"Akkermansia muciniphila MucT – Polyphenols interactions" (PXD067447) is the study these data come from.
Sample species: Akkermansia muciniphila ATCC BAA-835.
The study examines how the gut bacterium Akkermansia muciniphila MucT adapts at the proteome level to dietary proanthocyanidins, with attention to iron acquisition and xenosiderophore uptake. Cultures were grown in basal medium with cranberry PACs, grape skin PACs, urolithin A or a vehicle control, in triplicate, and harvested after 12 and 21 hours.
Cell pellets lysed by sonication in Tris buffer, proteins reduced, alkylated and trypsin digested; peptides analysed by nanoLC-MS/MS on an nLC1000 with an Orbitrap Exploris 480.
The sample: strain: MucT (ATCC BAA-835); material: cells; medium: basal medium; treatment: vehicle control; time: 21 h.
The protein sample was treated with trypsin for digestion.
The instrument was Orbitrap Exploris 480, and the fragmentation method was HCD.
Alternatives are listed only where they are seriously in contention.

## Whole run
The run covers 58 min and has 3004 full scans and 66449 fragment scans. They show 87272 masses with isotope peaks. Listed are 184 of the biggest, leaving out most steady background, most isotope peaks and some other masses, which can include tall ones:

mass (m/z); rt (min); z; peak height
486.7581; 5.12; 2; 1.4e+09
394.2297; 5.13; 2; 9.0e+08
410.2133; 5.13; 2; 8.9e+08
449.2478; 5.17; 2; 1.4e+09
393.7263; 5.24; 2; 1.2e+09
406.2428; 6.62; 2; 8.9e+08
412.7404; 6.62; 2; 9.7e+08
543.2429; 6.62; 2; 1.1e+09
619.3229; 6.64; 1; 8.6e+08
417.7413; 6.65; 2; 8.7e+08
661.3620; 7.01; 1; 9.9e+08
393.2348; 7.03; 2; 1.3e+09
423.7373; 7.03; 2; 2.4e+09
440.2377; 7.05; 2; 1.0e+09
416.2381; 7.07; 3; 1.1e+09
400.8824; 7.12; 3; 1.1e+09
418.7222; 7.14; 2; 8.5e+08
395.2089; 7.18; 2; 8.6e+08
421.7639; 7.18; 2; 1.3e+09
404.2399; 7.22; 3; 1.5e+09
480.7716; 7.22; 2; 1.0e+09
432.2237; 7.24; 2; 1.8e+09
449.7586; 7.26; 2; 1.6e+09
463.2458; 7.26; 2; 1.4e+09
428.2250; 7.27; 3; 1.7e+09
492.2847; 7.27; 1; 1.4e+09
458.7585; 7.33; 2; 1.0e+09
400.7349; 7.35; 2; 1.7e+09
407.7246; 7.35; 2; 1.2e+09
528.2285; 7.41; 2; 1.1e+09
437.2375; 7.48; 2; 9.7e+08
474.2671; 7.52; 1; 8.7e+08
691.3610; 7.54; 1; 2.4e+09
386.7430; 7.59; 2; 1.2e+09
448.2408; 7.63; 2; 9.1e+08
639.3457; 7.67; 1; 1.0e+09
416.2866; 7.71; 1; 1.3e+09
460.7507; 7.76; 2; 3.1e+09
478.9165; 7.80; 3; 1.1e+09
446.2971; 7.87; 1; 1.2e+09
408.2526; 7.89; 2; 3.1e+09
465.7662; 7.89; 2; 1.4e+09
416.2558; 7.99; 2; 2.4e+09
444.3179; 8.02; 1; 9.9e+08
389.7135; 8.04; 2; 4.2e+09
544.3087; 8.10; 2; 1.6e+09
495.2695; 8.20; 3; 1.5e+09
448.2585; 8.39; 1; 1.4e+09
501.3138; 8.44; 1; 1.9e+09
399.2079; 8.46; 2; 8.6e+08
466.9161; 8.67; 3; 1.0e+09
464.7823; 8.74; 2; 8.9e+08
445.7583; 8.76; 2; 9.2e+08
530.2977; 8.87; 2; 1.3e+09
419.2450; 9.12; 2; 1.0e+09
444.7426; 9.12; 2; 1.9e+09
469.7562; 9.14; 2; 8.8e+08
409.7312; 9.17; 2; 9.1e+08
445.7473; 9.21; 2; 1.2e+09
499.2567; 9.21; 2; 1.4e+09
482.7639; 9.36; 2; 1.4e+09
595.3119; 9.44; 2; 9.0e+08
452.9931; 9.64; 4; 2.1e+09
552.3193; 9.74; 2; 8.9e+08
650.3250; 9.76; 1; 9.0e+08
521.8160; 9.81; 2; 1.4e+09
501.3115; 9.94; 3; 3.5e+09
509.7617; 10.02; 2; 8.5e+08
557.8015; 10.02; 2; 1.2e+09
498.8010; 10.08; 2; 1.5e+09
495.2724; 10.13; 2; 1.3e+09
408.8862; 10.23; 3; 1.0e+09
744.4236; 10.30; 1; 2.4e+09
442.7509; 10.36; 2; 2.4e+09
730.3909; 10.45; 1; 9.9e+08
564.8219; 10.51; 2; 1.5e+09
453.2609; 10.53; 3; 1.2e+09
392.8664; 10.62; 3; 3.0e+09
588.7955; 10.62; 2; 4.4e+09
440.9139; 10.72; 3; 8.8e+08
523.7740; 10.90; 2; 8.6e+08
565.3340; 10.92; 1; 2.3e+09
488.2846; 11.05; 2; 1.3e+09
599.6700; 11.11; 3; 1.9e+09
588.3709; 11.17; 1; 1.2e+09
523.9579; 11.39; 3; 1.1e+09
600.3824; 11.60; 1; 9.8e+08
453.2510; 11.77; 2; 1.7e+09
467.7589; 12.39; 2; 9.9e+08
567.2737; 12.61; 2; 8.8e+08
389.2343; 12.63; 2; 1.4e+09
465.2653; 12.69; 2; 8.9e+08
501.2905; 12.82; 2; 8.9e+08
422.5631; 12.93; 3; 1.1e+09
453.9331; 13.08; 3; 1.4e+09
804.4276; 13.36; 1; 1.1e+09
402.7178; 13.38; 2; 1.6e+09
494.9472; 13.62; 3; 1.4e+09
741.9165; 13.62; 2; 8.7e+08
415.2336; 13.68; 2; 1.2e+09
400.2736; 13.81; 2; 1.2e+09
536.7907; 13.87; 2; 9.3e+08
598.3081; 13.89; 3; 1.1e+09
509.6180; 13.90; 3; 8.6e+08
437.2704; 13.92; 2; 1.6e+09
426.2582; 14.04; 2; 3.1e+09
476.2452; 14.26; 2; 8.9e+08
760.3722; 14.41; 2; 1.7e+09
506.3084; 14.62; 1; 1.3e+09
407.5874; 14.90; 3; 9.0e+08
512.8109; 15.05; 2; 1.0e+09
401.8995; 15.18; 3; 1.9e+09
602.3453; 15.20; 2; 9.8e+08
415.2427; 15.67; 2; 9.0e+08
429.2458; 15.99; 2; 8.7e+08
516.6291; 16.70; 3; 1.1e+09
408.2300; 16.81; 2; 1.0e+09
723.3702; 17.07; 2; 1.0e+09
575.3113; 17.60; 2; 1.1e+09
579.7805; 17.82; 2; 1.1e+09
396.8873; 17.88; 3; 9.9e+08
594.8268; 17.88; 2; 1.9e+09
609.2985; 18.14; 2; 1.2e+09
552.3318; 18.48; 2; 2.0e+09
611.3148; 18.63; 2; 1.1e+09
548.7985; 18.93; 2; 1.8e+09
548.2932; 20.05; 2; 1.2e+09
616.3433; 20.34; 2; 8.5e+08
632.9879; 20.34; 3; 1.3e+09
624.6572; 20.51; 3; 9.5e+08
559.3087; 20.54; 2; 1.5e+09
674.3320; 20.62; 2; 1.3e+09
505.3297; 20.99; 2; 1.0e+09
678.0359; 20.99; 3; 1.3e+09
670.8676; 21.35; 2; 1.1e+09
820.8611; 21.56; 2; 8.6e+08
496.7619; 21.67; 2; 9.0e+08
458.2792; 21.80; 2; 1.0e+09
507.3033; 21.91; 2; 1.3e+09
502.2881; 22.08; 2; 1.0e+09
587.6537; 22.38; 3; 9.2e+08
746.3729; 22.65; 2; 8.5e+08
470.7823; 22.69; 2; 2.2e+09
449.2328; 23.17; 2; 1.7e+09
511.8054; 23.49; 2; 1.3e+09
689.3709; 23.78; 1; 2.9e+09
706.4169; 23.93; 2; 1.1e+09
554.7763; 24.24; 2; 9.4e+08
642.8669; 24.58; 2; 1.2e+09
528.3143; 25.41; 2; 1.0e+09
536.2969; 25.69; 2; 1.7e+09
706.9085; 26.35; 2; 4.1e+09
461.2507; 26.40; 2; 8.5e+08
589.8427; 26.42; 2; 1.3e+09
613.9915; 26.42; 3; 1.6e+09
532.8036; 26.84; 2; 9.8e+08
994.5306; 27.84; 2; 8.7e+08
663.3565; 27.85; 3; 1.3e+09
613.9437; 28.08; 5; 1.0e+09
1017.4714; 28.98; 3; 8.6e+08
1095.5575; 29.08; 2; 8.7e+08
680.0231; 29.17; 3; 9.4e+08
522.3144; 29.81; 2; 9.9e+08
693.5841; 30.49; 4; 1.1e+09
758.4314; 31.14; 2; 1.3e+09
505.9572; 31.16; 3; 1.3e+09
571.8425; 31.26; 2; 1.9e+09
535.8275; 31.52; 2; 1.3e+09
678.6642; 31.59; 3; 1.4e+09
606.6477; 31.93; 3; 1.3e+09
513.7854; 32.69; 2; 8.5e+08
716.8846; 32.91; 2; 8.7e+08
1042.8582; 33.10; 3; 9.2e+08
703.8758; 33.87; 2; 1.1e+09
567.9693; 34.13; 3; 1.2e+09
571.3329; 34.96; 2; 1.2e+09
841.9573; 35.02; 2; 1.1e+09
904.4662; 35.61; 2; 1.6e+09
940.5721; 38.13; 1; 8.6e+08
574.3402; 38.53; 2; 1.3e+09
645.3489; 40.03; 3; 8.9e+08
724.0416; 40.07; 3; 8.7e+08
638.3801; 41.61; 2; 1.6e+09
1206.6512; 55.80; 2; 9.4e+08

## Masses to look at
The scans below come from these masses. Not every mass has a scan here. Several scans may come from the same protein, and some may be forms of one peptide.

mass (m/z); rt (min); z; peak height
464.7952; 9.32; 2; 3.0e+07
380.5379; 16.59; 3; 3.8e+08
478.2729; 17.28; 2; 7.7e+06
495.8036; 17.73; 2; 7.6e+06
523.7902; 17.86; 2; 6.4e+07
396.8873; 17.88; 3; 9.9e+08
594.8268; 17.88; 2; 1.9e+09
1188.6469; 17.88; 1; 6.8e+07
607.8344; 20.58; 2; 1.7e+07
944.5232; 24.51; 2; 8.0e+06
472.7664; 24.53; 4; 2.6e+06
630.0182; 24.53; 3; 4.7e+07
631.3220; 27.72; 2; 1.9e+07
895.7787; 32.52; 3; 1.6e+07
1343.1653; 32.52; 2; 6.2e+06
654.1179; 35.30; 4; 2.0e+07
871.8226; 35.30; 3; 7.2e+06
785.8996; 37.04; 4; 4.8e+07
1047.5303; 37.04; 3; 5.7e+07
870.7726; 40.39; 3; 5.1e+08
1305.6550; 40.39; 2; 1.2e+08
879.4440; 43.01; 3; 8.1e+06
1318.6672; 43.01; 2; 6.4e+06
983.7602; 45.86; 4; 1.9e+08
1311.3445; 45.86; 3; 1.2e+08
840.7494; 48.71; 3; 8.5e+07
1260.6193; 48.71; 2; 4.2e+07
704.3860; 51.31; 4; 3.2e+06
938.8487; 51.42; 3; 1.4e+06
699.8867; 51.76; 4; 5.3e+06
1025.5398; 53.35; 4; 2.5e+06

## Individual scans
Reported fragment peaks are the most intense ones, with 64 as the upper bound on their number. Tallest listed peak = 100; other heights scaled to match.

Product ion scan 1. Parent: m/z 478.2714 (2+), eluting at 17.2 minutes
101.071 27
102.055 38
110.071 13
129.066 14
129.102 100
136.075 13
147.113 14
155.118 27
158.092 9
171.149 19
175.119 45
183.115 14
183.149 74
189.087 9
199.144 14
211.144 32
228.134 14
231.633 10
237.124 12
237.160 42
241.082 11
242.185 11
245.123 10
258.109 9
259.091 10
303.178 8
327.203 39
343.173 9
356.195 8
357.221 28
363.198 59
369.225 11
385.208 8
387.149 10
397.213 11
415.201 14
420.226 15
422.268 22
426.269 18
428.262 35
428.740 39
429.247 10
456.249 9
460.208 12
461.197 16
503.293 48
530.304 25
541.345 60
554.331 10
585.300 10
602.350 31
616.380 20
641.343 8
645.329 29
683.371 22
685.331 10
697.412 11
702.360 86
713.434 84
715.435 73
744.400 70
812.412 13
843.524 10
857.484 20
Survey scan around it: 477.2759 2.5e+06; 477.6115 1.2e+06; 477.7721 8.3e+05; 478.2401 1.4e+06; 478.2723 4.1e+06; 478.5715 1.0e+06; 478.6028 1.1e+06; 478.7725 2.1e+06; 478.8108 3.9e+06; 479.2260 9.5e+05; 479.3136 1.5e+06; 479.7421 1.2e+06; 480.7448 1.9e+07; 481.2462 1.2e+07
Putative peptide: GANPISLQR
Confidence: 99%
Protein: Chaperonin GroEL (groEL, B2UKV8)
Ion assignments:
- a2, 101.071
- b2, 129.066
- y1-NH3, 158.092
- y1, 175.119
- y2, 303.178
- y6²⁺, 357.221
- y4, 503.293
- y5, 616.380
- y6, 713.434

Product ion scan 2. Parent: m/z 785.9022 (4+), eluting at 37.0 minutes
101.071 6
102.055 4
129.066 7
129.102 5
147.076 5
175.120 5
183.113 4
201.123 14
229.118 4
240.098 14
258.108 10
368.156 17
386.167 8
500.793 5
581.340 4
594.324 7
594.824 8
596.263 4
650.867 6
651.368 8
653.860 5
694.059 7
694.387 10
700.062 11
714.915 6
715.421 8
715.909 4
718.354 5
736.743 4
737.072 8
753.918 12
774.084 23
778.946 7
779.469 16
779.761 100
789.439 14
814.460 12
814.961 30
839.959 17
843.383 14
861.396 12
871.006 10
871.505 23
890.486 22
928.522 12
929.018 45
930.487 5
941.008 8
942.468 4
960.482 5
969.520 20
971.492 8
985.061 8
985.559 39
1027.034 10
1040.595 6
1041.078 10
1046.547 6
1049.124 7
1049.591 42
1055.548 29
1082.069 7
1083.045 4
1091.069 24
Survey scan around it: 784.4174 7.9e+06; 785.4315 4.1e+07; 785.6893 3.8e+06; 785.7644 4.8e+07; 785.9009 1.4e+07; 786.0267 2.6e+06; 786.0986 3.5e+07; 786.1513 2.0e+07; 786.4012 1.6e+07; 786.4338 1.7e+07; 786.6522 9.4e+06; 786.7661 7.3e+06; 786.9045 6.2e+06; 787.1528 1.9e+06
Putative peptide: EVSSKTNDVAGDGTTTATVLAESIYREGLR
Confidence: 90%
Protein: Chaperonin GroEL (groEL, B2UKV8)
Ion assignments:
- a1, 102.055
- y1, 175.120
- a2, 201.123
- b2, 229.118
- y11²⁺, 653.860
- y12-H2O²⁺, 694.387
- y13²⁺, 753.918
- y14²⁺, 789.439
- y15²⁺, 839.959
- b8-H2O, 843.383
- b8, 861.396
- y16²⁺, 890.486
- y17²⁺, 941.008
- y18²⁺, 969.520
- y28³⁺, 971.492
- y19²⁺, 1027.034
- y20-H2O²⁺, 1046.547
- y20²⁺, 1055.548
- y21²⁺, 1091.069

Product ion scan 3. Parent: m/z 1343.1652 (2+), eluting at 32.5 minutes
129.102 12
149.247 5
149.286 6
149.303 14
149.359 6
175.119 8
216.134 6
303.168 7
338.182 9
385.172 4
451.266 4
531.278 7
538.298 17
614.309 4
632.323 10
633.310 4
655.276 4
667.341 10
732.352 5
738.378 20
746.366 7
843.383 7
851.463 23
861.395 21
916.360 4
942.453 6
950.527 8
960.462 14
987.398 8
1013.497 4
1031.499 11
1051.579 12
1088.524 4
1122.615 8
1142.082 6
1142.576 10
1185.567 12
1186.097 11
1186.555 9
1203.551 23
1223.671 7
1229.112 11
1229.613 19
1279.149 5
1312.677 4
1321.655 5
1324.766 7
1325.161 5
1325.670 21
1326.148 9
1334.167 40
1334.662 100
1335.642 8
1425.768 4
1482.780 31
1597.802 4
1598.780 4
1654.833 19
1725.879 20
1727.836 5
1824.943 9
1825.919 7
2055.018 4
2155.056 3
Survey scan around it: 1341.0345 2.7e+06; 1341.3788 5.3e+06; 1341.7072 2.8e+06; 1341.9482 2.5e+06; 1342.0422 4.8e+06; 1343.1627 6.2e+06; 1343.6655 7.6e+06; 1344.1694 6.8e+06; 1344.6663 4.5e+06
Putative peptide: EVSSKTNDVAGDGTTTATVLAESIYR
Confidence: 99%
Protein: Chaperonin GroEL (groEL, B2UKV8)
Ion assignments:
- y1, 175.119
- int SK, 216.134
- int SSK, 303.168
- y2, 338.182
- b4-H2O, 385.172
- y3, 451.266
- b5, 531.278
- y4, 538.298
- b6-H2O, 614.309
- b6, 632.323
- y5, 667.341
- y6, 738.378
- b7, 746.366
- b8-H2O, 843.383
- y7, 851.463
- b8, 861.395
- b9-H2O, 942.453
- y8, 950.527
- b9, 960.462
- b10-H2O, 1013.497
- b10, 1031.499
- y9, 1051.579
- b11, 1088.524
- y10, 1122.615
- y22²⁺, 1142.082
- y22²⁺ M+1, 1142.576
- b12, 1203.551
- y11, 1223.671
- y24²⁺, 1229.112
- y24²⁺ M+1, 1229.613
- precursor-H2O²⁺, 1334.167
- precursor-NH3²⁺, 1334.662
- y13, 1425.768
- y14, 1482.780
- y15, 1597.802
- y16, 1654.833
- y17, 1725.879
- y18, 1824.943
- y21, 2155.056

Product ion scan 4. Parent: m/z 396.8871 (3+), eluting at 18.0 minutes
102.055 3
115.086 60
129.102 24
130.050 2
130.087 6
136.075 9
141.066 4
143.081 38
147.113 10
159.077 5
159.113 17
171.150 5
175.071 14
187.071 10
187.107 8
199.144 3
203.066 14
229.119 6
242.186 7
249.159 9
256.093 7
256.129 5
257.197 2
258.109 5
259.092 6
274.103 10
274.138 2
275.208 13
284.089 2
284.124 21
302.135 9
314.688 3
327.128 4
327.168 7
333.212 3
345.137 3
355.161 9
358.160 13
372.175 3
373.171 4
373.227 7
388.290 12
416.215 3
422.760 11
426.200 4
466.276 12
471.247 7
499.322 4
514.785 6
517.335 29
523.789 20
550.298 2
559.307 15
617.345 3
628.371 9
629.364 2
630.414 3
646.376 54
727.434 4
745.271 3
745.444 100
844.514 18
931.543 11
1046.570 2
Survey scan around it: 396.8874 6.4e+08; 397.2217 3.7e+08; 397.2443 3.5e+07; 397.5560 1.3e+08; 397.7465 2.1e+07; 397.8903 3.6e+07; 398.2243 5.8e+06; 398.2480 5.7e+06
Putative peptide: AADSVVEELKK
Confidence: 99%
Protein: Chaperonin GroEL (groEL, B2UKV8)
Ion assignments:
- imm(E), 102.055
- a2, 115.086
- y1-H2O, 129.102
- y1-NH3, 130.087
- b2, 143.081
- y1, 147.113
- int AD-CO, 159.077
- int SV-CO, 159.113
- int VV-CO, 171.150
- int DS-CO, 175.071
- int AD, 187.071
- int SV, 187.107
- int VV, 199.144
- int DS, 203.066
- int VE, 229.119
- int LK, 242.186
- int ADS-H2O, 256.093
- y2-H2O, 257.197
- b3, 258.109
- int EE, 259.092
- int ADS, 274.103
- y2, 275.208
- int DSV-H2O, 284.124
- int DSV, 302.135
- y5-H2O²⁺, 314.688
- b4-H2O, 327.128
- b4, 345.137
- int VEE, 358.160
- int EEL, 372.175
- int ADSV, 373.171
- y6²⁺, 373.227
- y3, 388.290
- y7²⁺, 422.760
- b5-H2O, 426.200
- y8²⁺, 466.276
- int VEEL, 471.247
- y4-H2O, 499.322
- y9-H2O²⁺, 514.785
- y4, 517.335
- y9²⁺, 523.789
- y10-H2O²⁺, 550.298
- y10²⁺, 559.307
- y5-H2O, 628.371
- y5, 646.376
- y6-H2O, 727.434
- y6, 745.444
- y7, 844.514
- y8, 931.543
- y9, 1046.570

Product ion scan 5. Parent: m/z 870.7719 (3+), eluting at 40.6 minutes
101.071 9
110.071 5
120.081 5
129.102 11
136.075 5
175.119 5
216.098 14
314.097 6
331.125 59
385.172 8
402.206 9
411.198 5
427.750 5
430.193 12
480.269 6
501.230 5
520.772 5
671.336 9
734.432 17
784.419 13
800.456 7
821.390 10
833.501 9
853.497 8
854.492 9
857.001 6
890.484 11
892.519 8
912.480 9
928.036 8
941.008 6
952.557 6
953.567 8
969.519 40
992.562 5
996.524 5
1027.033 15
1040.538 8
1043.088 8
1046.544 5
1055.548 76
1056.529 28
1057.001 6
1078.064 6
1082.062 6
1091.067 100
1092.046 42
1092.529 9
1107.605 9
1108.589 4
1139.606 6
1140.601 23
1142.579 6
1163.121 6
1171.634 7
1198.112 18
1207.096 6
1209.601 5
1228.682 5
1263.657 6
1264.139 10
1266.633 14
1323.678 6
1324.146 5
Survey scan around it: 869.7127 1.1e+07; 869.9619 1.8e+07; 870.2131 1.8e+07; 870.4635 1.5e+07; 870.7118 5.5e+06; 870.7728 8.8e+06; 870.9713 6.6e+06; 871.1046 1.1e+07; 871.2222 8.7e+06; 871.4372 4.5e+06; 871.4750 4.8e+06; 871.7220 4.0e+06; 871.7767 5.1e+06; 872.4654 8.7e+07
Relative to scan 2, the neutral mass is about 530.29 Da lighter. Recurring here: that scan's y1, y16²⁺, y17²⁺, y18²⁺, y19²⁺, y20²⁺ and y21²⁺.
Putative peptide: TNDVAGDGTTTATVLAESIYREGLR
Confidence: 90%
Protein: Chaperonin GroEL (groEL, B2UKV8)
Ion assignments:
- imm(Y), 136.075
- y1, 175.119
- b2, 216.098
- b3-NH3, 314.097
- b3, 331.125
- b4, 430.193
- b5, 501.230
- y16²⁺, 890.484
- y17²⁺, 941.008
- y18²⁺, 969.519
- y19²⁺, 1027.033
- y20-H2O²⁺, 1046.544
- y20²⁺, 1055.548
- y21-H2O²⁺, 1082.062
- y21²⁺, 1091.067
- y22²⁺, 1140.601
- y23²⁺, 1198.112
- b24-H2O²⁺, 1209.601

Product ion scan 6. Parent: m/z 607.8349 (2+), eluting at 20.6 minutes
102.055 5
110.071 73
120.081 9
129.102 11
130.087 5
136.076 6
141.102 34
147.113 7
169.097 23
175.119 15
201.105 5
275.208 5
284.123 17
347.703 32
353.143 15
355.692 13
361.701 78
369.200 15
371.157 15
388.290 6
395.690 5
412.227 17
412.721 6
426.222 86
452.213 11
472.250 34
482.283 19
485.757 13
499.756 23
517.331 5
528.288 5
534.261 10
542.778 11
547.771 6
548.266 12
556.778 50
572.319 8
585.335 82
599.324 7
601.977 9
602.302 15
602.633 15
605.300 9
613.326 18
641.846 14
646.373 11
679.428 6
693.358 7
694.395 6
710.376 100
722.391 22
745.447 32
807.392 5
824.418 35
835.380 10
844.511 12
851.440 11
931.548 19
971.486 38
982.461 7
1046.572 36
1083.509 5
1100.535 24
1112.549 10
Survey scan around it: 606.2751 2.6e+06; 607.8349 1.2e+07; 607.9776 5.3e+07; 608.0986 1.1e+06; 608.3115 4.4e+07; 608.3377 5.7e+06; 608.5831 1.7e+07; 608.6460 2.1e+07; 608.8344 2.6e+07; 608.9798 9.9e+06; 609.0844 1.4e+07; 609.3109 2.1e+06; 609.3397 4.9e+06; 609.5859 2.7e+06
Compared with scan 4, this peptide measures about 26.02 Da heavier. Shared peaks include that scan's y2, y3, y4, y5, y6, y7, y8 and y9. Shifted by that mass: that scan's b2 to 169.097, b3 to 284.123, b4 to 371.157.
Putative peptide: (+26)-AADSVVEELKK
Confidence: 55%
Could also be: anything else (45%)
Protein: Chaperonin GroEL (groEL, B2UKV8), if the peptide is right
Ion assignments:
- imm(E), 102.055
- y1-H2O, 129.102
- y1-NH3, 130.087
- a2, 141.102
- y1, 147.113
- b2, 169.097
- y2, 275.208
- b3, 284.123
- b4-H2O, 353.143
- b4, 371.157
- y3, 388.290
- b5-H2O, 452.213
- y4, 517.331
- precursor-NH3²⁺, 599.324
- y5, 646.373
- y6, 745.447
- y7, 844.511
- y8, 931.548
- y9, 1046.572

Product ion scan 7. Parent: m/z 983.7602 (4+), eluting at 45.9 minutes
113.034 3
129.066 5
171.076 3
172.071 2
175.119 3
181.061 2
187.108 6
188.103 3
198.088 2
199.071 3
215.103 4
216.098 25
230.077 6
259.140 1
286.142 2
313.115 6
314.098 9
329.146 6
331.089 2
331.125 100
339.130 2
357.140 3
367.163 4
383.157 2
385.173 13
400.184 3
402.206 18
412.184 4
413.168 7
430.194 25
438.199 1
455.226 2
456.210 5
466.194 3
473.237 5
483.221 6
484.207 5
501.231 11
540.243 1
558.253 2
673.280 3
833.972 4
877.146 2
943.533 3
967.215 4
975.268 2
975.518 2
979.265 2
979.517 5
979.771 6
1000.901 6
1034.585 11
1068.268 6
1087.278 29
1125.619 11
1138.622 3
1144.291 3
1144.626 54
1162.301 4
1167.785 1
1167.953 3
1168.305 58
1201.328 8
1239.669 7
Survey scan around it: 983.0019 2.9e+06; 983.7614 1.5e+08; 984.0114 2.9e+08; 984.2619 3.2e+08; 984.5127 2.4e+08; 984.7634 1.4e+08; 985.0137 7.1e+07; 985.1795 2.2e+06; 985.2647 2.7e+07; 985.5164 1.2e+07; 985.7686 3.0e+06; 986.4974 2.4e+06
Relative to scan 5, this peptide measures about 1321.72 Da heavier. Shared peaks include that scan's b2, b3, b4, b5 and y1.
Putative peptide: TNDVAGDGTTTATVLAESIYREGLRNVTAGANPISLQR
Confidence: 90%
Protein: Chaperonin GroEL (groEL, B2UKV8)
Ion assignments:
- int AG, 129.066
- y1, 175.119
- int DV-CO, 187.108
- a2, 188.103
- b2-H2O, 198.088
- b2-NH3, 199.071
- int DV, 215.103
- b2, 216.098
- int ND, 230.077
- int DVA, 286.142
- b3-H2O, 313.115
- b3-NH3, 314.098
- int NDV, 329.146
- b3, 331.125
- int NDVA, 400.184
- b4-H2O, 412.184
- b4-NH3, 413.168
- b4, 430.194
- a5, 473.237
- b5-H2O, 483.221
- b5-NH3, 484.207
- b5, 501.231
- b6-H2O, 540.243
- b6, 558.253
- b7, 673.280
- y16²⁺, 833.972
- precursor-H2O⁴⁺, 979.265
- precursor-H2O⁴⁺ M+1, 979.517
- precursor-H2O⁴⁺ M+2, 979.771

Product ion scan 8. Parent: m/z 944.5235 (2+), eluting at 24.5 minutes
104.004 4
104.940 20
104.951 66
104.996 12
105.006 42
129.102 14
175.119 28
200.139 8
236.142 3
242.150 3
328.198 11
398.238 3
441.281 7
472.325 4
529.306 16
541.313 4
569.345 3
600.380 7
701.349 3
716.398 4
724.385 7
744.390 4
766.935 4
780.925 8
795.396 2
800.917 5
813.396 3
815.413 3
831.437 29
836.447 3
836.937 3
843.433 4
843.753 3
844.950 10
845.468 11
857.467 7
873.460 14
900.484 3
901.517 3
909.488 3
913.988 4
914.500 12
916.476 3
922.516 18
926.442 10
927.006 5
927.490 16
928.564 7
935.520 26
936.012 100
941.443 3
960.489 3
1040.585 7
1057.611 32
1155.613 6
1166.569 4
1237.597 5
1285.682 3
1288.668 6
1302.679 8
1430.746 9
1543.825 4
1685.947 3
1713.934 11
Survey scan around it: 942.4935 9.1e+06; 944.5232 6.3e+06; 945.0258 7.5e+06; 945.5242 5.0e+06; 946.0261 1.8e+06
Putative peptide: AKQIQFDETARQALLR
Confidence: 99%
Protein: Chaperonin GroEL (groEL, B2UKV8)
Ion assignments:
- y1, 175.119
- b2, 200.139
- int QI, 242.150
- b3, 328.198
- b4, 441.281
- y4, 472.325
- y9²⁺, 529.306
- b5, 569.345
- y5, 600.380
- b6, 716.398
- y12²⁺, 724.385
- b13²⁺, 744.390
- y13²⁺, 780.925
- b14²⁺, 800.917
- b7, 831.437
- y14-NH3²⁺, 836.447
- y14²⁺, 844.950
- b15²⁺, 857.467
- y15-NH3²⁺, 900.484
- y8, 928.564
- precursor-H2O²⁺, 935.520
- precursor-NH3²⁺, 936.012
- b8, 960.489
- y9-NH3, 1040.585
- y9, 1057.611
- y10-NH3, 1155.613
- b11, 1288.668
- y11-NH3, 1302.679
- y12-NH3, 1430.746
- y13-NH3, 1543.825
- b15, 1713.934

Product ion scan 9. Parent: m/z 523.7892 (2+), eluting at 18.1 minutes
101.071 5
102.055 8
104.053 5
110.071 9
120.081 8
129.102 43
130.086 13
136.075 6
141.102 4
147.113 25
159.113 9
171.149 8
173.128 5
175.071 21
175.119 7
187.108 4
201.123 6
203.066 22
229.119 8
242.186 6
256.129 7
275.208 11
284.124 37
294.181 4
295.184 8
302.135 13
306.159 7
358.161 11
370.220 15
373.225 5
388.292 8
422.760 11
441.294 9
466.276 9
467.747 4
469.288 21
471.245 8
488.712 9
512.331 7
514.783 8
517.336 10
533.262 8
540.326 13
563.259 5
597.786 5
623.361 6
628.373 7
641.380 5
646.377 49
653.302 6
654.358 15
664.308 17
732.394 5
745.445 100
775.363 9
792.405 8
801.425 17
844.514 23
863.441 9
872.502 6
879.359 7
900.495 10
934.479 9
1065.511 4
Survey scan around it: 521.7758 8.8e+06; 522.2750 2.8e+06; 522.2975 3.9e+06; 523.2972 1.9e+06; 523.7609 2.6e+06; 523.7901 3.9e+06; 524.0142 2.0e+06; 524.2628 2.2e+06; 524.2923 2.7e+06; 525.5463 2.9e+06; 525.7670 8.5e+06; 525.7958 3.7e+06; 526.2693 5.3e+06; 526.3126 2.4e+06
Relative to scan 4, this peptide measures about 142.08 Da lighter. The two peak together, so the shorter may have broken off the longer in the ion source. Shared peaks include scan 4's y3, y4, y5, y6, y6²⁺, y7, y7²⁺ and y8²⁺. Shifted by that mass: scan 4's b4 to 203.066 (b2 here).
Putative peptide: DSVVEELKK
Confidence: 99%
Protein: Chaperonin GroEL (groEL, B2UKV8)
Ion assignments:
- imm(E), 102.055
- y1-H2O, 129.102
- y1-NH3, 130.086
- y1, 147.113
- int SV-CO, 159.113
- a2, 175.071
- int SV, 187.108
- int VE-CO, 201.123
- b2, 203.066
- int VE, 229.119
- int LK, 242.186
- y2, 275.208
- b3-H2O, 284.124
- b3, 302.135
- int VEE, 358.161
- y6²⁺, 373.225
- y3, 388.292
- y7²⁺, 422.760
- y8²⁺, 466.276
- int VEEL, 471.245
- precursor-H2O²⁺, 514.783
- y4, 517.336
- y5, 646.377
- y6, 745.445
- y7, 844.514

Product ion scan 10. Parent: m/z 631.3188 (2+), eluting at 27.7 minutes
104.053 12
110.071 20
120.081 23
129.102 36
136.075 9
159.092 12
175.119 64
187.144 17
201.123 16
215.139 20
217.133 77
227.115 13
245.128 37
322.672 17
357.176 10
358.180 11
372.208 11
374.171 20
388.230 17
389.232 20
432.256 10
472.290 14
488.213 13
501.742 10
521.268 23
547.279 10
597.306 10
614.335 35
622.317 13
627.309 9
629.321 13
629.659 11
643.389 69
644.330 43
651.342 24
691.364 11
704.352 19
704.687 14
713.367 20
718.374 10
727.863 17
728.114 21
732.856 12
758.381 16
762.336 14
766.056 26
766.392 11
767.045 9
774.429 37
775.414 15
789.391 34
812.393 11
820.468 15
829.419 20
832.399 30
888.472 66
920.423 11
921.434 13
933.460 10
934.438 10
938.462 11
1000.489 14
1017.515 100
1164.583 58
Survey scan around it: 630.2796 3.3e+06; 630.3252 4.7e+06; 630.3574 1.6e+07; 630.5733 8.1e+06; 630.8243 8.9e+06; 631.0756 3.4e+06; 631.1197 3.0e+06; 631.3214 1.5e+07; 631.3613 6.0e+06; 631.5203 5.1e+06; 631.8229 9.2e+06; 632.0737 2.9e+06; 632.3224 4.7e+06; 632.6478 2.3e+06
Putative peptide: PFENMGAQLVR
Confidence: 99%
Protein: Chaperonin GroEL (groEL, B2UKV8)
Ion assignments:
- imm(M), 104.053
- imm(F), 120.081
- y1, 175.119
- a2, 217.133
- b2-H2O, 227.115
- b2, 245.128
- b3, 374.171
- b4, 488.213
- precursor-H2O²⁺, 622.317
- y6, 643.389
- y7, 774.429
- y8, 888.472
- y9-NH3, 1000.489
- y9, 1017.515
- y10, 1164.583

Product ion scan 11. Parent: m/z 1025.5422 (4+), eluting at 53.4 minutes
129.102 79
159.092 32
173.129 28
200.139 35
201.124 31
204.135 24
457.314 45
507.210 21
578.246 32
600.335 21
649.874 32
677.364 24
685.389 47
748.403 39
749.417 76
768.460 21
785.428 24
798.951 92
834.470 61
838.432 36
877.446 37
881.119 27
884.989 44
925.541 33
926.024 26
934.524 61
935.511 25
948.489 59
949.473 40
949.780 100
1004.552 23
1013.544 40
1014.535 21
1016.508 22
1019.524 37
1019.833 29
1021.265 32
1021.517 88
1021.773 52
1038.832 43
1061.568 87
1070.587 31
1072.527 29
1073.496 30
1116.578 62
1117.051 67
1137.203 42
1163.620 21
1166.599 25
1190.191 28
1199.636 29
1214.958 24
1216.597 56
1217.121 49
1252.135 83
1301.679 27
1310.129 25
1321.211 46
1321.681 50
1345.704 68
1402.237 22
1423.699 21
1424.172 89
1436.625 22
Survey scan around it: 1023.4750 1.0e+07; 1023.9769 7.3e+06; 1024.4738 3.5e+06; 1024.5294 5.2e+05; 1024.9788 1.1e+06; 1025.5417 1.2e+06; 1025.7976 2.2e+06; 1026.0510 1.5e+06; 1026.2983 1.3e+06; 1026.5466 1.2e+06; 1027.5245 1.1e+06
Putative peptide: KISKPVDSSKEVAQVATVSANWDAEIGNIIAEAMDKVGK
Confidence: 99%
Protein: Chaperonin GroEL (groEL, B2UKV8)
Ion assignments:
- y1-H2O, 129.102
- imm(W), 159.092
- int IS-CO, 173.129
- int IS, 201.124
- y2, 204.135
- b4, 457.314
- b11²⁺, 600.335
- b12²⁺, 649.874
- y6, 677.364
- b13²⁺, 685.389
- y7, 748.403
- b14²⁺, 749.417
- b7, 768.460
- y15-H2O²⁺, 785.428
- b15²⁺, 798.951
- b16²⁺, 834.470
- y8, 877.446
- b25³⁺, 881.119
- b17²⁺, 884.989
- b18-NH3²⁺, 926.024
- b18²⁺, 934.524
- y9, 948.489
- b20-H2O²⁺, 1004.552
- y10, 1061.568
- b21²⁺, 1070.587
- b22²⁺, 1163.620
- y35³⁺, 1214.958
- y23²⁺, 1216.597
- y24²⁺, 1252.135
- y25²⁺, 1301.679
- y13, 1345.704

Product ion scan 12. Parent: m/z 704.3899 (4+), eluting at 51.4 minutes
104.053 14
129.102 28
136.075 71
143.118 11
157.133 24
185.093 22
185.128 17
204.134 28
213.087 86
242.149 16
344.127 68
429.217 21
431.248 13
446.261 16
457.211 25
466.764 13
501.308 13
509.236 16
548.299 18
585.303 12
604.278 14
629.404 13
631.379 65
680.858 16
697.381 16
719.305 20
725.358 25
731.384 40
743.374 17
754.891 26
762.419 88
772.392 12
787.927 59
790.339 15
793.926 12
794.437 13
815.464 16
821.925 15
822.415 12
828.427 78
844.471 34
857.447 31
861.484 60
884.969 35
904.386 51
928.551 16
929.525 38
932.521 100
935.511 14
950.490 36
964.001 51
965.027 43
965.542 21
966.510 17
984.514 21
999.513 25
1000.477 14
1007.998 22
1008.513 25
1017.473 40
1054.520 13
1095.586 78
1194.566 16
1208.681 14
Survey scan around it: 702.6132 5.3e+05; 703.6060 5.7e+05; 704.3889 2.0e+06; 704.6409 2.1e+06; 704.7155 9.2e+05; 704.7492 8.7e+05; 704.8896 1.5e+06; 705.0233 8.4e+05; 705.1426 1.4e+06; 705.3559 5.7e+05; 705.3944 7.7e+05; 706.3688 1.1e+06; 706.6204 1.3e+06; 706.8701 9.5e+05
Putative peptide: SALQNAASIAGLLLTTECVITDKPEKK
Confidence: 60%
Could also be: anything else (40%)
Protein: a variant or close relative of Chaperonin GroEL (groEL, B2UKV8), if the peptide is right
Ion assignments:
- y1-H2O, 129.102
- y4-H2O²⁺, 242.149
- y4, 501.308
- b6, 585.303
- y5, 629.404
- b8-H2O, 725.358
- b8, 743.374
- y14-H2O²⁺, 793.926
- b11-H2O, 966.510
- b11, 984.514

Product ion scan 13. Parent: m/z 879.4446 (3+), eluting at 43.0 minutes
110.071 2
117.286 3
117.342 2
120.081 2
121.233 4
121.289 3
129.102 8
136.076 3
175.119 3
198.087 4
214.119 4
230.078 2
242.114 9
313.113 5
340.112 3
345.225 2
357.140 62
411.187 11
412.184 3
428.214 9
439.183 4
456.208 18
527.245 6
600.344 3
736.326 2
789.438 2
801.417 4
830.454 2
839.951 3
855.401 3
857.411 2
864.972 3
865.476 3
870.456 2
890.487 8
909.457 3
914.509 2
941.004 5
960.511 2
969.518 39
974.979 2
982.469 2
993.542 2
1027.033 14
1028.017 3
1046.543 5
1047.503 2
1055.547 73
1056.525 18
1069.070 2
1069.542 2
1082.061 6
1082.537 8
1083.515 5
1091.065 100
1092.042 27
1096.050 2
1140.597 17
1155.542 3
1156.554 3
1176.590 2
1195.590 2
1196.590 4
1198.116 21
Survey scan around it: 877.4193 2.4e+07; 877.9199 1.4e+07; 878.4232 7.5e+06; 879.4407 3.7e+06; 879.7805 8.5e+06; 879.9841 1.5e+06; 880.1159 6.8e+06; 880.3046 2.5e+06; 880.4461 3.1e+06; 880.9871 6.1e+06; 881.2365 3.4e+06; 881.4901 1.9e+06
Against scan 5, the neutral mass is about 26.02 Da heavier. Shared peaks include that scan's y16²⁺, y17²⁺, y18²⁺, y19²⁺, y20²⁺, y21²⁺, y22²⁺ and y23²⁺. Shifted by that mass: scan 5's b2 to 242.114, b3 to 357.140, b4 to 456.208, b5 to 527.245.
Putative peptide: (+26)-TNDVAGDGTTTATVLAESIYREGLR
Confidence: 85%
Could also be: anything else (15%)
Protein: Chaperonin GroEL (groEL, B2UKV8)
Ion assignments:
- imm(Y), 136.076
- y1, 175.119
- a2, 214.119
- int ND, 230.078
- b2, 242.114
- b3-NH3, 340.112
- y3, 345.225
- b3, 357.140
- a4, 428.214
- b4-NH3, 439.183
- b4, 456.208
- b5, 527.245
- y14²⁺, 789.438
- y15²⁺, 839.951
- y16²⁺, 890.487
- y17²⁺, 941.004
- y18-H2O²⁺, 960.511
- y18²⁺, 969.518
- y8, 993.542
- y19²⁺, 1027.033
- y20-H2O²⁺, 1046.543
- y20²⁺, 1055.547
- y21-H2O²⁺, 1082.061
- y21-NH3²⁺, 1082.537
- y21²⁺, 1091.065
- y22²⁺, 1140.597
- y10-NH3, 1176.590
- y23²⁺, 1198.116

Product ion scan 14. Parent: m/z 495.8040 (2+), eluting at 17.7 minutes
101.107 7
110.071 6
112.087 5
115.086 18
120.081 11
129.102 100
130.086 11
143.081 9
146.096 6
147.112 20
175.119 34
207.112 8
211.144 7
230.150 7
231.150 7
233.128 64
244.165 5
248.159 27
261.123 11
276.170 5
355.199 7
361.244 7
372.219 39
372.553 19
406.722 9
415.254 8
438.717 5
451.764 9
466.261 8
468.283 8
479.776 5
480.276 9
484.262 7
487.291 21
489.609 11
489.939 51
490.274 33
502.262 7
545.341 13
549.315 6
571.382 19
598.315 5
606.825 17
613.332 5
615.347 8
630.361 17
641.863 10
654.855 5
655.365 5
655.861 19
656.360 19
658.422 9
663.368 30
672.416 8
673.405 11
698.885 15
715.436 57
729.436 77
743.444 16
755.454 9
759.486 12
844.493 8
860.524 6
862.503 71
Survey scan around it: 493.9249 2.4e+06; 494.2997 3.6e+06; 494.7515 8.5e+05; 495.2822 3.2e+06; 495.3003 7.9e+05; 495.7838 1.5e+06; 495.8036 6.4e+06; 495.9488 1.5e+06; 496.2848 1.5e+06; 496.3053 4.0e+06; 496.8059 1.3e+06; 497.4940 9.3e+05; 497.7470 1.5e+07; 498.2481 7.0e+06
Putative peptide: KFGSPLITK
Confidence: 99%
Protein: Chaperonin GroEL (groEL, B2UKV8)
Ion assignments:
- a1, 101.107
- imm(F), 120.081
- y1-H2O, 129.102
- y1-NH3, 130.086
- y1, 147.112
- y2-H2O, 230.150
- y2, 248.159
- b2, 276.170
- int GSPL, 355.199
- y3, 361.244
- precursor-NH3²⁺, 487.291
- y5, 571.382
- b6-NH3, 613.332
- b6, 630.361
- y7, 715.436
- b7, 743.444
- b8, 844.493
- y8, 862.503

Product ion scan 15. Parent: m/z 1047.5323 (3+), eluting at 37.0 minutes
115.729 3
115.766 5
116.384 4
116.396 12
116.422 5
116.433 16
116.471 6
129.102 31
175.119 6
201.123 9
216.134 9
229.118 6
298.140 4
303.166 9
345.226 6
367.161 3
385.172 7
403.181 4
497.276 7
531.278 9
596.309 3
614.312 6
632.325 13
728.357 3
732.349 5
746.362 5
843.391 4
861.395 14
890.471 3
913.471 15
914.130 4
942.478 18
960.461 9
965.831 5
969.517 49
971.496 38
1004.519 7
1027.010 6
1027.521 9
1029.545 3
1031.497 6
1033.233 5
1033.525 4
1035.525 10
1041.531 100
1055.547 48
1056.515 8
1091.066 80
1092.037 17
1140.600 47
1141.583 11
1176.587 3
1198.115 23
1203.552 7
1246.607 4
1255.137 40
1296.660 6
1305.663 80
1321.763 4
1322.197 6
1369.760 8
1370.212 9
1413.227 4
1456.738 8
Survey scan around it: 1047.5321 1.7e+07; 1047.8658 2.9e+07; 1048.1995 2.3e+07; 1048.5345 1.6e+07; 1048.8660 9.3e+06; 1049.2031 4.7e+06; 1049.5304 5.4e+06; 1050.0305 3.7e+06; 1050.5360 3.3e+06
Same neutral mass as scan 2, in a different charge state and at about the same time. Shared peaks include scan 2's b2, b8, y1, y16²⁺, y18²⁺, y20²⁺, y21²⁺ and y28³⁺.
Putative peptide: EVSSKTNDVAGDGTTTATVLAESIYREGLR
Confidence: 90%
Protein: Chaperonin GroEL (groEL, B2UKV8)
Ion assignments:
- y1, 175.119
- a2, 201.123
- int SK, 216.134
- b2, 229.118
- b3-H2O, 298.140
- int SSK, 303.166
- y3, 345.226
- b4-H2O, 385.172
- b4, 403.181
- y8²⁺, 497.276
- b5, 531.278
- b6-H2O, 614.312
- b6, 632.325
- b7-H2O, 728.357
- b7, 746.362
- b8-H2O, 843.391
- b8, 861.395
- y16²⁺, 890.471
- y27³⁺, 942.478
- b9, 960.461
- y18²⁺, 969.517
- y28³⁺, 971.496
- y29³⁺, 1004.519
- b10, 1031.497
- precursor-H2O³⁺, 1041.531
- y20²⁺, 1055.547
- y21²⁺, 1091.066
- y22²⁺, 1140.600
- y10-NH3, 1176.587
- y23²⁺, 1198.115
- b12, 1203.552
- y24-NH3²⁺, 1246.607
- y24²⁺, 1255.137
- y25-H2O²⁺, 1296.660
- y25²⁺, 1305.663
- y27²⁺, 1413.227
- y28²⁺, 1456.738

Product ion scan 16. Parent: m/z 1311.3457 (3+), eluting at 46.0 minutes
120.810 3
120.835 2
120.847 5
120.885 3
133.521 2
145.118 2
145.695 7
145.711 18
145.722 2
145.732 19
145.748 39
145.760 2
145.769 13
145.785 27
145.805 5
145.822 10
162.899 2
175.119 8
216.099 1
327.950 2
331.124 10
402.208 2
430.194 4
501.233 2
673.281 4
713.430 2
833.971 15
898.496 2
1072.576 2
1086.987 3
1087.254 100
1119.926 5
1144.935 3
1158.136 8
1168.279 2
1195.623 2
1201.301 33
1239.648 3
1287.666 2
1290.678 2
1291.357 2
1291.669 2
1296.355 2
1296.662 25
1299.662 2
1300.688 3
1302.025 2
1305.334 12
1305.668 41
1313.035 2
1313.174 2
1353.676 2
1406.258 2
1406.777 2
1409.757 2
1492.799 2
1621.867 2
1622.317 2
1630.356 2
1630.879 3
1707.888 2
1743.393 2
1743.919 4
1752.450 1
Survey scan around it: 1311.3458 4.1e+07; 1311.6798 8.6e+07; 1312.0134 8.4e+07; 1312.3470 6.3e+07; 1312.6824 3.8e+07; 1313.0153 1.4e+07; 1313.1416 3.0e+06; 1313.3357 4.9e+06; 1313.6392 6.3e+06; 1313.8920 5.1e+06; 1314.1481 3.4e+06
Same neutral mass as scan 7, in a different charge state and at about the same time. Shared peaks include that scan's b2, b3, b4, b5, b7, y1 and y16²⁺.
Putative peptide: TNDVAGDGTTTATVLAESIYREGLRNVTAGANPISLQR
Confidence: 90%
Protein: Chaperonin GroEL (groEL, B2UKV8)
Ion assignments:
- y1, 175.119
- b2, 216.099
- b3, 331.124
- b4, 430.194
- b5, 501.233
- b7, 673.281
- y6, 713.430
- y16²⁺, 833.971
- y21²⁺, 1158.136
- y35³⁺, 1201.301
- y36³⁺, 1239.648
- b25²⁺, 1296.662
- precursor-H2O³⁺, 1305.334
- precursor-NH3³⁺, 1305.668
- b26²⁺, 1353.676
- y26-NH3²⁺, 1406.258
- y31-NH3²⁺, 1621.867
- y31²⁺, 1630.356
- y33-NH3²⁺, 1707.888
- y34-NH3²⁺, 1743.393

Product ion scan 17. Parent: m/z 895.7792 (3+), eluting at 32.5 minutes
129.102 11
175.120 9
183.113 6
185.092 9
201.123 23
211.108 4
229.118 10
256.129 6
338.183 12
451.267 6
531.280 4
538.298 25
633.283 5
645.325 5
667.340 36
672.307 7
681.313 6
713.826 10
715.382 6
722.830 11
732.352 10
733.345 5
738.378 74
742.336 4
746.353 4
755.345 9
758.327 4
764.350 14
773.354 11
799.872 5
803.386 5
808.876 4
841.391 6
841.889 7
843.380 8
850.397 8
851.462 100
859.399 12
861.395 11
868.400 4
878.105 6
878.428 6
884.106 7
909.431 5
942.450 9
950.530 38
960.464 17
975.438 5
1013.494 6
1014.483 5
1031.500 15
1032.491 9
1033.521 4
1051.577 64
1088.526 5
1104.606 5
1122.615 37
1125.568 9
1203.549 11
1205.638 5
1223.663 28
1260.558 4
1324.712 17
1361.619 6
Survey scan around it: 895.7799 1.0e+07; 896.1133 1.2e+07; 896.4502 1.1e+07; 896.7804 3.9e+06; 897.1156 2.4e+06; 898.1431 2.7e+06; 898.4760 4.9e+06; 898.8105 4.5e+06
Same neutral mass as scan 3, in a different charge state and at about the same time. The peaks in common include that scan's y4, y5, y6, y7, y8, y9, y10 and y11.
Putative peptide: EVSSKTNDVAGDGTTTATVLAESIYR
Confidence: 99%
Protein: Chaperonin GroEL (groEL, B2UKV8)
Ion assignments:
- y1, 175.120
- a2, 201.123
- b2-H2O, 211.108
- b2, 229.118
- y2, 338.183
- y3, 451.267
- b5, 531.280
- y4, 538.298
- y5, 667.340
- b14-H2O²⁺, 672.307
- b14²⁺, 681.313
- b15-H2O²⁺, 722.830
- y6, 738.378
- b16-H2O²⁺, 773.354
- b17-H2O²⁺, 808.876
- b8-H2O, 843.380
- y7, 851.462
- b18-H2O²⁺, 859.399
- b8, 861.395
- b18²⁺, 868.400
- b19-NH3²⁺, 909.431
- b9-H2O, 942.450
- y8, 950.530
- b9, 960.464
- b10-H2O, 1013.494
- b10-NH3, 1014.483
- b10, 1031.500
- y9, 1051.577
- b11, 1088.526
- y10-H2O, 1104.606
- y10, 1122.615
- b12, 1203.549
- y11, 1223.663
- y12, 1324.712
- b14, 1361.619

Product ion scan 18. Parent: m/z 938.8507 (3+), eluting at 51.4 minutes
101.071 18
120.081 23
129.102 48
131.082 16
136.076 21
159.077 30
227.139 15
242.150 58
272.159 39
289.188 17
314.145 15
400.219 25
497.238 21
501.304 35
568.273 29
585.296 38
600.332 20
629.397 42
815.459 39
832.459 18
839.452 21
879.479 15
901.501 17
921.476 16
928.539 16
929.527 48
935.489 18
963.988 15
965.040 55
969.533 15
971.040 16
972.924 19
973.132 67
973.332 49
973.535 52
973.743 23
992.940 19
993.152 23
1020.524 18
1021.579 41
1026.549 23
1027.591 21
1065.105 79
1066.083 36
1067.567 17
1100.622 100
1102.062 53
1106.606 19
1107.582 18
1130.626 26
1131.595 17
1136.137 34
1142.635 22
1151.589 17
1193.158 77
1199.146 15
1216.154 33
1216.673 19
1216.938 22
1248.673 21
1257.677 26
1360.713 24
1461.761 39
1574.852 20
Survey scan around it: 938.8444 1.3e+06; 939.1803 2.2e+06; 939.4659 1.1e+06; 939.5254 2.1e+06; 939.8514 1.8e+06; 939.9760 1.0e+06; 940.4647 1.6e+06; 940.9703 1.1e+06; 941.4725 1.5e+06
Putative peptide: SALQNAASIAGLLLTTECVITDKPEKK
Confidence: 60%
Could also be: anything else (40%)
Protein: a variant or close relative of Chaperonin GroEL (groEL, B2UKV8), if the peptide is right
Ion assignments:
- imm(Q), 101.071
- y1-H2O, 129.102
- a2, 131.082
- b2, 159.077
- y4-H2O²⁺, 242.150
- b3, 272.159
- int QNA, 314.145
- b4, 400.219
- b5-NH3, 497.238
- y4, 501.304
- b6-NH3, 568.273
- b6, 585.296
- y5, 629.397
- y18-H2O²⁺, 971.040
- y19-H2O²⁺, 1027.591
- y21-H2O²⁺, 1106.606
- y10-H2O, 1142.635
- y23-H2O²⁺, 1199.146

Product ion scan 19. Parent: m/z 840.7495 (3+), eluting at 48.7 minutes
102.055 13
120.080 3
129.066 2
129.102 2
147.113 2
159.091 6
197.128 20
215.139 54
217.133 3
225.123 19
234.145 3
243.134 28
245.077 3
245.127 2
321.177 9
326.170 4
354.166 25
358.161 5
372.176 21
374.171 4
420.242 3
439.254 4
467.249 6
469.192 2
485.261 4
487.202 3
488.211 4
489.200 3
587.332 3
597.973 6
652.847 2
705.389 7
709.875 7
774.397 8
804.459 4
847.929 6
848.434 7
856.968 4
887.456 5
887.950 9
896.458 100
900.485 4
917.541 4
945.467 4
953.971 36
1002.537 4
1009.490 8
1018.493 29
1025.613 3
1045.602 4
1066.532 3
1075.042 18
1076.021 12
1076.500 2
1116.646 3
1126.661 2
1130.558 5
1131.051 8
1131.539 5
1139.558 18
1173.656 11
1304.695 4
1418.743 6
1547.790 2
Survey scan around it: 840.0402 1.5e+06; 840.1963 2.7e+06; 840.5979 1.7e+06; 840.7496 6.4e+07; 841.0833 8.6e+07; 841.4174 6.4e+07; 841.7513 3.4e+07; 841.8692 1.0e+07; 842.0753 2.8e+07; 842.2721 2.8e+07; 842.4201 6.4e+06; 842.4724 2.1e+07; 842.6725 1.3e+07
Putative peptide: EIELEDPFENMGAQLVREVSSK
Confidence: 99%
Protein: Chaperonin GroEL (groEL, B2UKV8)
Ion assignments:
- a1, 102.055
- imm(F), 120.080
- int GA, 129.066
- y1-H2O, 129.102
- y1, 147.113
- a2, 215.139
- int PF-CO, 217.133
- b2-H2O, 225.123
- y2, 234.145
- b2, 243.134
- int ED, 245.077
- int PF, 245.127
- y3, 321.177
- b3-H2O, 354.166
- int LED, 358.161
- b3, 372.176
- int PFE, 374.171
- y4, 420.242
- b4-H2O, 467.249
- b4, 485.261
- int ELED, 487.202
- int PFEN, 488.211
- int EDPF, 489.200
- y11²⁺, 587.332
- y12²⁺, 652.847
- y6, 705.389
- y13²⁺, 709.875
- y14²⁺, 774.397
- y7, 804.459
- y15²⁺, 847.929
- y15²⁺ M+1, 848.434
- y16-H2O²⁺, 887.456
- y16-NH3²⁺, 887.950
- y16²⁺, 896.458
- y8, 917.541
- y17²⁺, 953.971
- y18-H2O²⁺, 1009.490
- y18²⁺, 1018.493
- y9, 1045.602
- y19²⁺, 1075.042
- y10, 1116.646
- y20-H2O²⁺, 1130.558
- y20-NH3²⁺, 1131.051
- y20²⁺, 1139.558
- y11, 1173.656
- y12, 1304.695
- y13, 1418.743
- y14, 1547.790

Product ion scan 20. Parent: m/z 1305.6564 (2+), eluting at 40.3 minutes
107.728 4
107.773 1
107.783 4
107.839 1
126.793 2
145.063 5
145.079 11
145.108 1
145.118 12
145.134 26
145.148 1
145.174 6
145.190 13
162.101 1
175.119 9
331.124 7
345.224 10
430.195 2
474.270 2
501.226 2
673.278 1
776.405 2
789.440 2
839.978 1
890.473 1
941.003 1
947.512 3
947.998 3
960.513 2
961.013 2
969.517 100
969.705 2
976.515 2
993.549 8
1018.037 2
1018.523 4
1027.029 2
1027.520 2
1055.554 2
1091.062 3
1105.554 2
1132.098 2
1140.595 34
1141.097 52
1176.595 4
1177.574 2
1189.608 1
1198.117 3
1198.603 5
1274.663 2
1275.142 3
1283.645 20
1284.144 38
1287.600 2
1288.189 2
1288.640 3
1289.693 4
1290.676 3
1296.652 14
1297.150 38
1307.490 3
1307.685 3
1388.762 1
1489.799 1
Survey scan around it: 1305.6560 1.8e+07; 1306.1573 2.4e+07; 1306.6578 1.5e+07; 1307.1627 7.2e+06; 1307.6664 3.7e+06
The same neutral mass as scan 5, in a different charge state and at about the same time. The peaks in common include scan 5's y16²⁺, y17²⁺, y18²⁺, y19²⁺, y20²⁺, y21²⁺, y22²⁺ and y23²⁺.
Putative peptide: TNDVAGDGTTTATVLAESIYREGLR
Confidence: 99%
Protein: Chaperonin GroEL (groEL, B2UKV8)
Ion assignments:
- y1, 175.119
- b3, 331.124
- y3, 345.224
- b4, 430.195
- y4, 474.270
- b5, 501.226
- b7, 673.278
- y6-NH3, 776.405
- y14²⁺, 789.440
- y16²⁺, 890.473
- y17²⁺, 941.003
- y18-H2O²⁺, 960.513
- y18-NH3²⁺, 961.013
- y18²⁺, 969.517
- y8-NH3, 976.515
- y8, 993.549
- y19-H2O²⁺, 1018.037
- y19-NH3²⁺, 1018.523
- y19²⁺, 1027.029
- y20²⁺, 1055.554
- y21²⁺, 1091.062
- y9-NH3, 1105.554
- y22²⁺, 1140.595
- y22²⁺ M+1, 1141.097
- y10-NH3, 1176.595
- y23-NH3²⁺, 1189.608
- y23²⁺, 1198.117
- y11-NH3, 1289.693
- precursor-H2O²⁺, 1296.652
- precursor-NH3²⁺, 1297.150
- y12-NH3, 1388.762
- y13-NH3, 1489.799

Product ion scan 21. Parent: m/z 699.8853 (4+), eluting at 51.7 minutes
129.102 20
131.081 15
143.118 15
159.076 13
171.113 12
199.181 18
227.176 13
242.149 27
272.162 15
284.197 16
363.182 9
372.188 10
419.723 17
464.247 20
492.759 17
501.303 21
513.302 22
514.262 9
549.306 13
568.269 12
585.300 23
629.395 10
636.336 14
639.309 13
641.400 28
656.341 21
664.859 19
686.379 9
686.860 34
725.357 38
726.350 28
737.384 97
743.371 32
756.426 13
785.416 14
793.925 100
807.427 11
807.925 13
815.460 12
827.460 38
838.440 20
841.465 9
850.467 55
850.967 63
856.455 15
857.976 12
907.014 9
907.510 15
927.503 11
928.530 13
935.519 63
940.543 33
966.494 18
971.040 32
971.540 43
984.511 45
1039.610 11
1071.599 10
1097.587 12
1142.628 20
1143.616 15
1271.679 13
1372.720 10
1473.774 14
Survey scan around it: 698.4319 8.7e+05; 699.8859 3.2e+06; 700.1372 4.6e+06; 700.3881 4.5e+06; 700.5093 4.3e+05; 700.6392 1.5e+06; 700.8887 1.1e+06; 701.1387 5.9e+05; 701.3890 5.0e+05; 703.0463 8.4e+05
Putative peptide: SALQNAASIAGLLLTTECVIT(-h2o)DKPEKK
Confidence: 65%
Could also be: SALQNAASIAGLLLTTECVITD(-h2o)KPEKK (25%)
Localization is not certain.
Protein: a variant or close relative of Chaperonin GroEL (groEL, B2UKV8)
Ion assignments for the leading candidate:
- y1-H2O, 129.102
- a2, 131.081
- int GL-CO, 143.118
- b2, 159.076
- int GL, 171.113
- int LL-CO, 199.181
- int LL, 227.176
- y4-H2O²⁺, 242.149
- b3, 272.162
- int GLL, 284.197
- y4, 501.303
- b5, 514.262
- b6-NH3, 568.269
- b6, 585.300
- y5, 629.395
- y11²⁺, 636.336
- b7-NH3, 639.309
- b7, 656.341
- y12²⁺, 686.860
- b8-H2O, 725.357
- b8-NH3, 726.350
- y13²⁺, 737.384
- b8, 743.371
- y14-NH3²⁺, 785.416
- y14²⁺, 793.925
- y7, 827.460
- b9-H2O, 838.440
- y15-H2O²⁺, 841.465
- y15²⁺, 850.467
- y15²⁺ M+1, 850.967
- b9, 856.455
- y16²⁺, 907.014
- y16²⁺ M+1, 907.510
- b10, 927.503
- y17²⁺, 935.519
- y8, 940.543
- b11-H2O, 966.494
- y18²⁺, 971.040
- y18²⁺ M+1, 971.540
- b11, 984.511
- y9, 1039.610
- b12, 1097.587
- y10, 1142.628
- y11, 1271.679
- y12, 1372.720
- y13, 1473.774

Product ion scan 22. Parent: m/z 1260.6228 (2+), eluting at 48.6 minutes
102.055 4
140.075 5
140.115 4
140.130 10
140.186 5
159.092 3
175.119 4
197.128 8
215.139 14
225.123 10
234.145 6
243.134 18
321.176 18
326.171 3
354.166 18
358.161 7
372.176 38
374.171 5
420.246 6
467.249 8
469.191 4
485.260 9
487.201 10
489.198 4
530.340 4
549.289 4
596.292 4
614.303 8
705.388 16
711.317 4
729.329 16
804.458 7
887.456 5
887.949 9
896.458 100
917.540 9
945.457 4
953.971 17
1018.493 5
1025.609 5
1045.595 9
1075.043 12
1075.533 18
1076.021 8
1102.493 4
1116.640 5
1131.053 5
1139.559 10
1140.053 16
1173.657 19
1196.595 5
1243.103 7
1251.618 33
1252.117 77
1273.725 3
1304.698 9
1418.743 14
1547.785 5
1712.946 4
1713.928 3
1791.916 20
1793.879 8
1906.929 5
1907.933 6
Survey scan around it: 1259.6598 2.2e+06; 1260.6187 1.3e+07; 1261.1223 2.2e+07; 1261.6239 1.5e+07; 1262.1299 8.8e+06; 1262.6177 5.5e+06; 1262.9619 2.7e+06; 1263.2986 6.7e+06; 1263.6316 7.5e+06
The same neutral mass as scan 19, in a different charge state and at about the same time. The peaks in common include scan 19's y12, y13, y14, y16²⁺, y17²⁺, y18²⁺, y19²⁺ and y20²⁺.
Putative peptide: EIELEDPFENMGAQLVREVSSK
Confidence: 99%
Protein: Chaperonin GroEL (groEL, B2UKV8)
Ion assignments:
- a1, 102.055
- a2, 215.139
- b2-H2O, 225.123
- y2, 234.145
- b2, 243.134
- y3, 321.176
- b3-H2O, 354.166
- int LED, 358.161
- b3, 372.176
- int PFE, 374.171
- y4, 420.246
- b4-H2O, 467.249
- b4, 485.260
- int ELED, 487.201
- int EDPF, 489.198
- y5, 549.289
- b5-H2O, 596.292
- b5, 614.303
- y6, 705.388
- b6-H2O, 711.317
- b6, 729.329
- y7, 804.458
- y16-H2O²⁺, 887.456
- y16-NH3²⁺, 887.949
- y16²⁺, 896.458
- y8, 917.540
- y17-NH3²⁺, 945.457
- y17²⁺, 953.971
- y18²⁺, 1018.493
- y9, 1045.595
- y19²⁺, 1075.043
- b9, 1102.493
- y10, 1116.640
- y20²⁺, 1139.559
- y20²⁺ M+1, 1140.053
- y11, 1173.657
- precursor-H2O²⁺, 1251.618
- precursor-H2O²⁺ M+1, 1252.117
- y12, 1304.698
- y13, 1418.743
- y14, 1547.785
- y16, 1791.916
- y17, 1906.929
- y17 M+1, 1907.933

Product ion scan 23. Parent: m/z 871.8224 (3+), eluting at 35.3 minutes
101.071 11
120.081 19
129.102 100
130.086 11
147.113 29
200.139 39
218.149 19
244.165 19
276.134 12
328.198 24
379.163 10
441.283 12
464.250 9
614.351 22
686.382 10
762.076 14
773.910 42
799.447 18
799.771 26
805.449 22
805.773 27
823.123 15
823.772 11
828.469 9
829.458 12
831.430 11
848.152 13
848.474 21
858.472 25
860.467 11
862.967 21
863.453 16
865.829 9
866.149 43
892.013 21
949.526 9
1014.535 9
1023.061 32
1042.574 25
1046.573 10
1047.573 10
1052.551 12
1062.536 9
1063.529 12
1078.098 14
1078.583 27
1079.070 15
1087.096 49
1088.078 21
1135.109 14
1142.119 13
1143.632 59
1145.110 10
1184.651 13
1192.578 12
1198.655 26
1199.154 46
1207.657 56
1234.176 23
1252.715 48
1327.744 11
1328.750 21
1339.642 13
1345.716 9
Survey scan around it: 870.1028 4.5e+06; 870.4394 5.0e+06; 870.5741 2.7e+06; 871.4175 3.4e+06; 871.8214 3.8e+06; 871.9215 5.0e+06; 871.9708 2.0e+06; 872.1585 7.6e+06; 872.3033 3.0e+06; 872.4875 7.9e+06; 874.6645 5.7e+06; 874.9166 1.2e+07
Compared with scan 8, the neutral mass is about 725.41 Da heavier. Recurring here: that scan's b2, b3, b4 and b7. Shifted by that mass, divided by the ion's charge: scan 8's y9²⁺ to 892.013 (y16²⁺ here), y12²⁺ to 1087.096 (y19²⁺ here), y13²⁺ to 1143.632 (y20²⁺ here), y14²⁺ to 1207.657 (y21²⁺ here).
Putative peptide: AKQIQFDETARQALLRGVEQIAK
Confidence: 90%
Protein: Chaperonin GroEL (groEL, B2UKV8)
Ion assignments:
- imm(Q), 101.071
- imm(F), 120.081
- y1-H2O, 129.102
- y1-NH3, 130.086
- y1, 147.113
- b2, 200.139
- y2, 218.149
- int QF, 276.134
- b3, 328.198
- b4, 441.283
- b7, 831.430
- precursor-NH3³⁺, 866.149
- y16²⁺, 892.013
- y17²⁺, 949.526
- y18²⁺, 1023.061
- y19-NH3²⁺, 1078.583
- y19²⁺, 1087.096
- y20-NH3²⁺, 1135.109
- b20²⁺, 1142.119
- y20²⁺, 1143.632
- b21²⁺, 1198.655
- y21-NH3²⁺, 1199.154
- y21²⁺, 1207.657
- b22²⁺, 1234.176

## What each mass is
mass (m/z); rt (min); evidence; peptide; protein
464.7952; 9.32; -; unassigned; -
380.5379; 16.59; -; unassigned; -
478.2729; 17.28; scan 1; GANPISLQR; groEL
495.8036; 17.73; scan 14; KFGSPLITK; groEL
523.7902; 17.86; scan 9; DSVVEELKK; groEL
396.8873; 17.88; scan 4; AADSVVEELKK; groEL
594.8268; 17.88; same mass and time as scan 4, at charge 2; AADSVVEELKK; groEL
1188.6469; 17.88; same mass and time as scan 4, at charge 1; AADSVVEELKK; groEL
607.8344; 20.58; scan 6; (+26)-AADSVVEELKK (uncertain); groEL, if the peptide is right
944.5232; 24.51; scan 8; AKQIQFDETARQALLR; groEL
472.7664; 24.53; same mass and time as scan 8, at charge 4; AKQIQFDETARQALLR; groEL
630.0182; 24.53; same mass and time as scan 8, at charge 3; AKQIQFDETARQALLR; groEL
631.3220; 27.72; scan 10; PFENMGAQLVR; groEL
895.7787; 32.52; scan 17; EVSSKTNDVAGDGTTTATVLAESIYR; groEL
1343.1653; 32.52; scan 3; EVSSKTNDVAGDGTTTATVLAESIYR; groEL
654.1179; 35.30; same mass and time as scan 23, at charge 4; AKQIQFDETARQALLRGVEQIAK; groEL
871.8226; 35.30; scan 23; AKQIQFDETARQALLRGVEQIAK; groEL
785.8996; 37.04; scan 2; EVSSKTNDVAGDGTTTATVLAESIYREGLR; groEL
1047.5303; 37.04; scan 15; EVSSKTNDVAGDGTTTATVLAESIYREGLR; groEL
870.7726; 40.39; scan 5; TNDVAGDGTTTATVLAESIYREGLR; groEL
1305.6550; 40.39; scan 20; TNDVAGDGTTTATVLAESIYREGLR; groEL
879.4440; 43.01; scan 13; (+26)-TNDVAGDGTTTATVLAESIYREGLR; groEL
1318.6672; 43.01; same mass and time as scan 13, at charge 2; (+26)-TNDVAGDGTTTATVLAESIYREGLR; groEL
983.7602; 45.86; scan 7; TNDVAGDGTTTATVLAESIYREGLRNVTAGANPISLQR; groEL
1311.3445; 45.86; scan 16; TNDVAGDGTTTATVLAESIYREGLRNVTAGANPISLQR; groEL
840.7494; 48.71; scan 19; EIELEDPFENMGAQLVREVSSK; groEL
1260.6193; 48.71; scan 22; EIELEDPFENMGAQLVREVSSK; groEL
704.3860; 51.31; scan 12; SALQNAASIAGLLLTTECVITDKPEKK (uncertain); a variant or close relative of groEL, if the peptide is right
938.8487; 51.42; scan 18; SALQNAASIAGLLLTTECVITDKPEKK (uncertain); a variant or close relative of groEL, if the peptide is right
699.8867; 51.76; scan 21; SALQNAASIAGLLLTTECVIT(-h2o)DKPEKK (site uncertain); a variant or close relative of groEL
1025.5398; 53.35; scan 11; KISKPVDSSKEVAQVATVSANWDAEIGNIIAEAMDKVGK; groEL

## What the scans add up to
- Scans 1, 2, 3, 4, 5, 7, 8, 9, 10, 11, 13, 14, 15, 16, 17, 19, 20, 21, 22 and 23: 14 peptides of Chaperonin GroEL (groEL, B2UKV8) or of its close relatives. Scans 6, 12 and 18 may belong here too.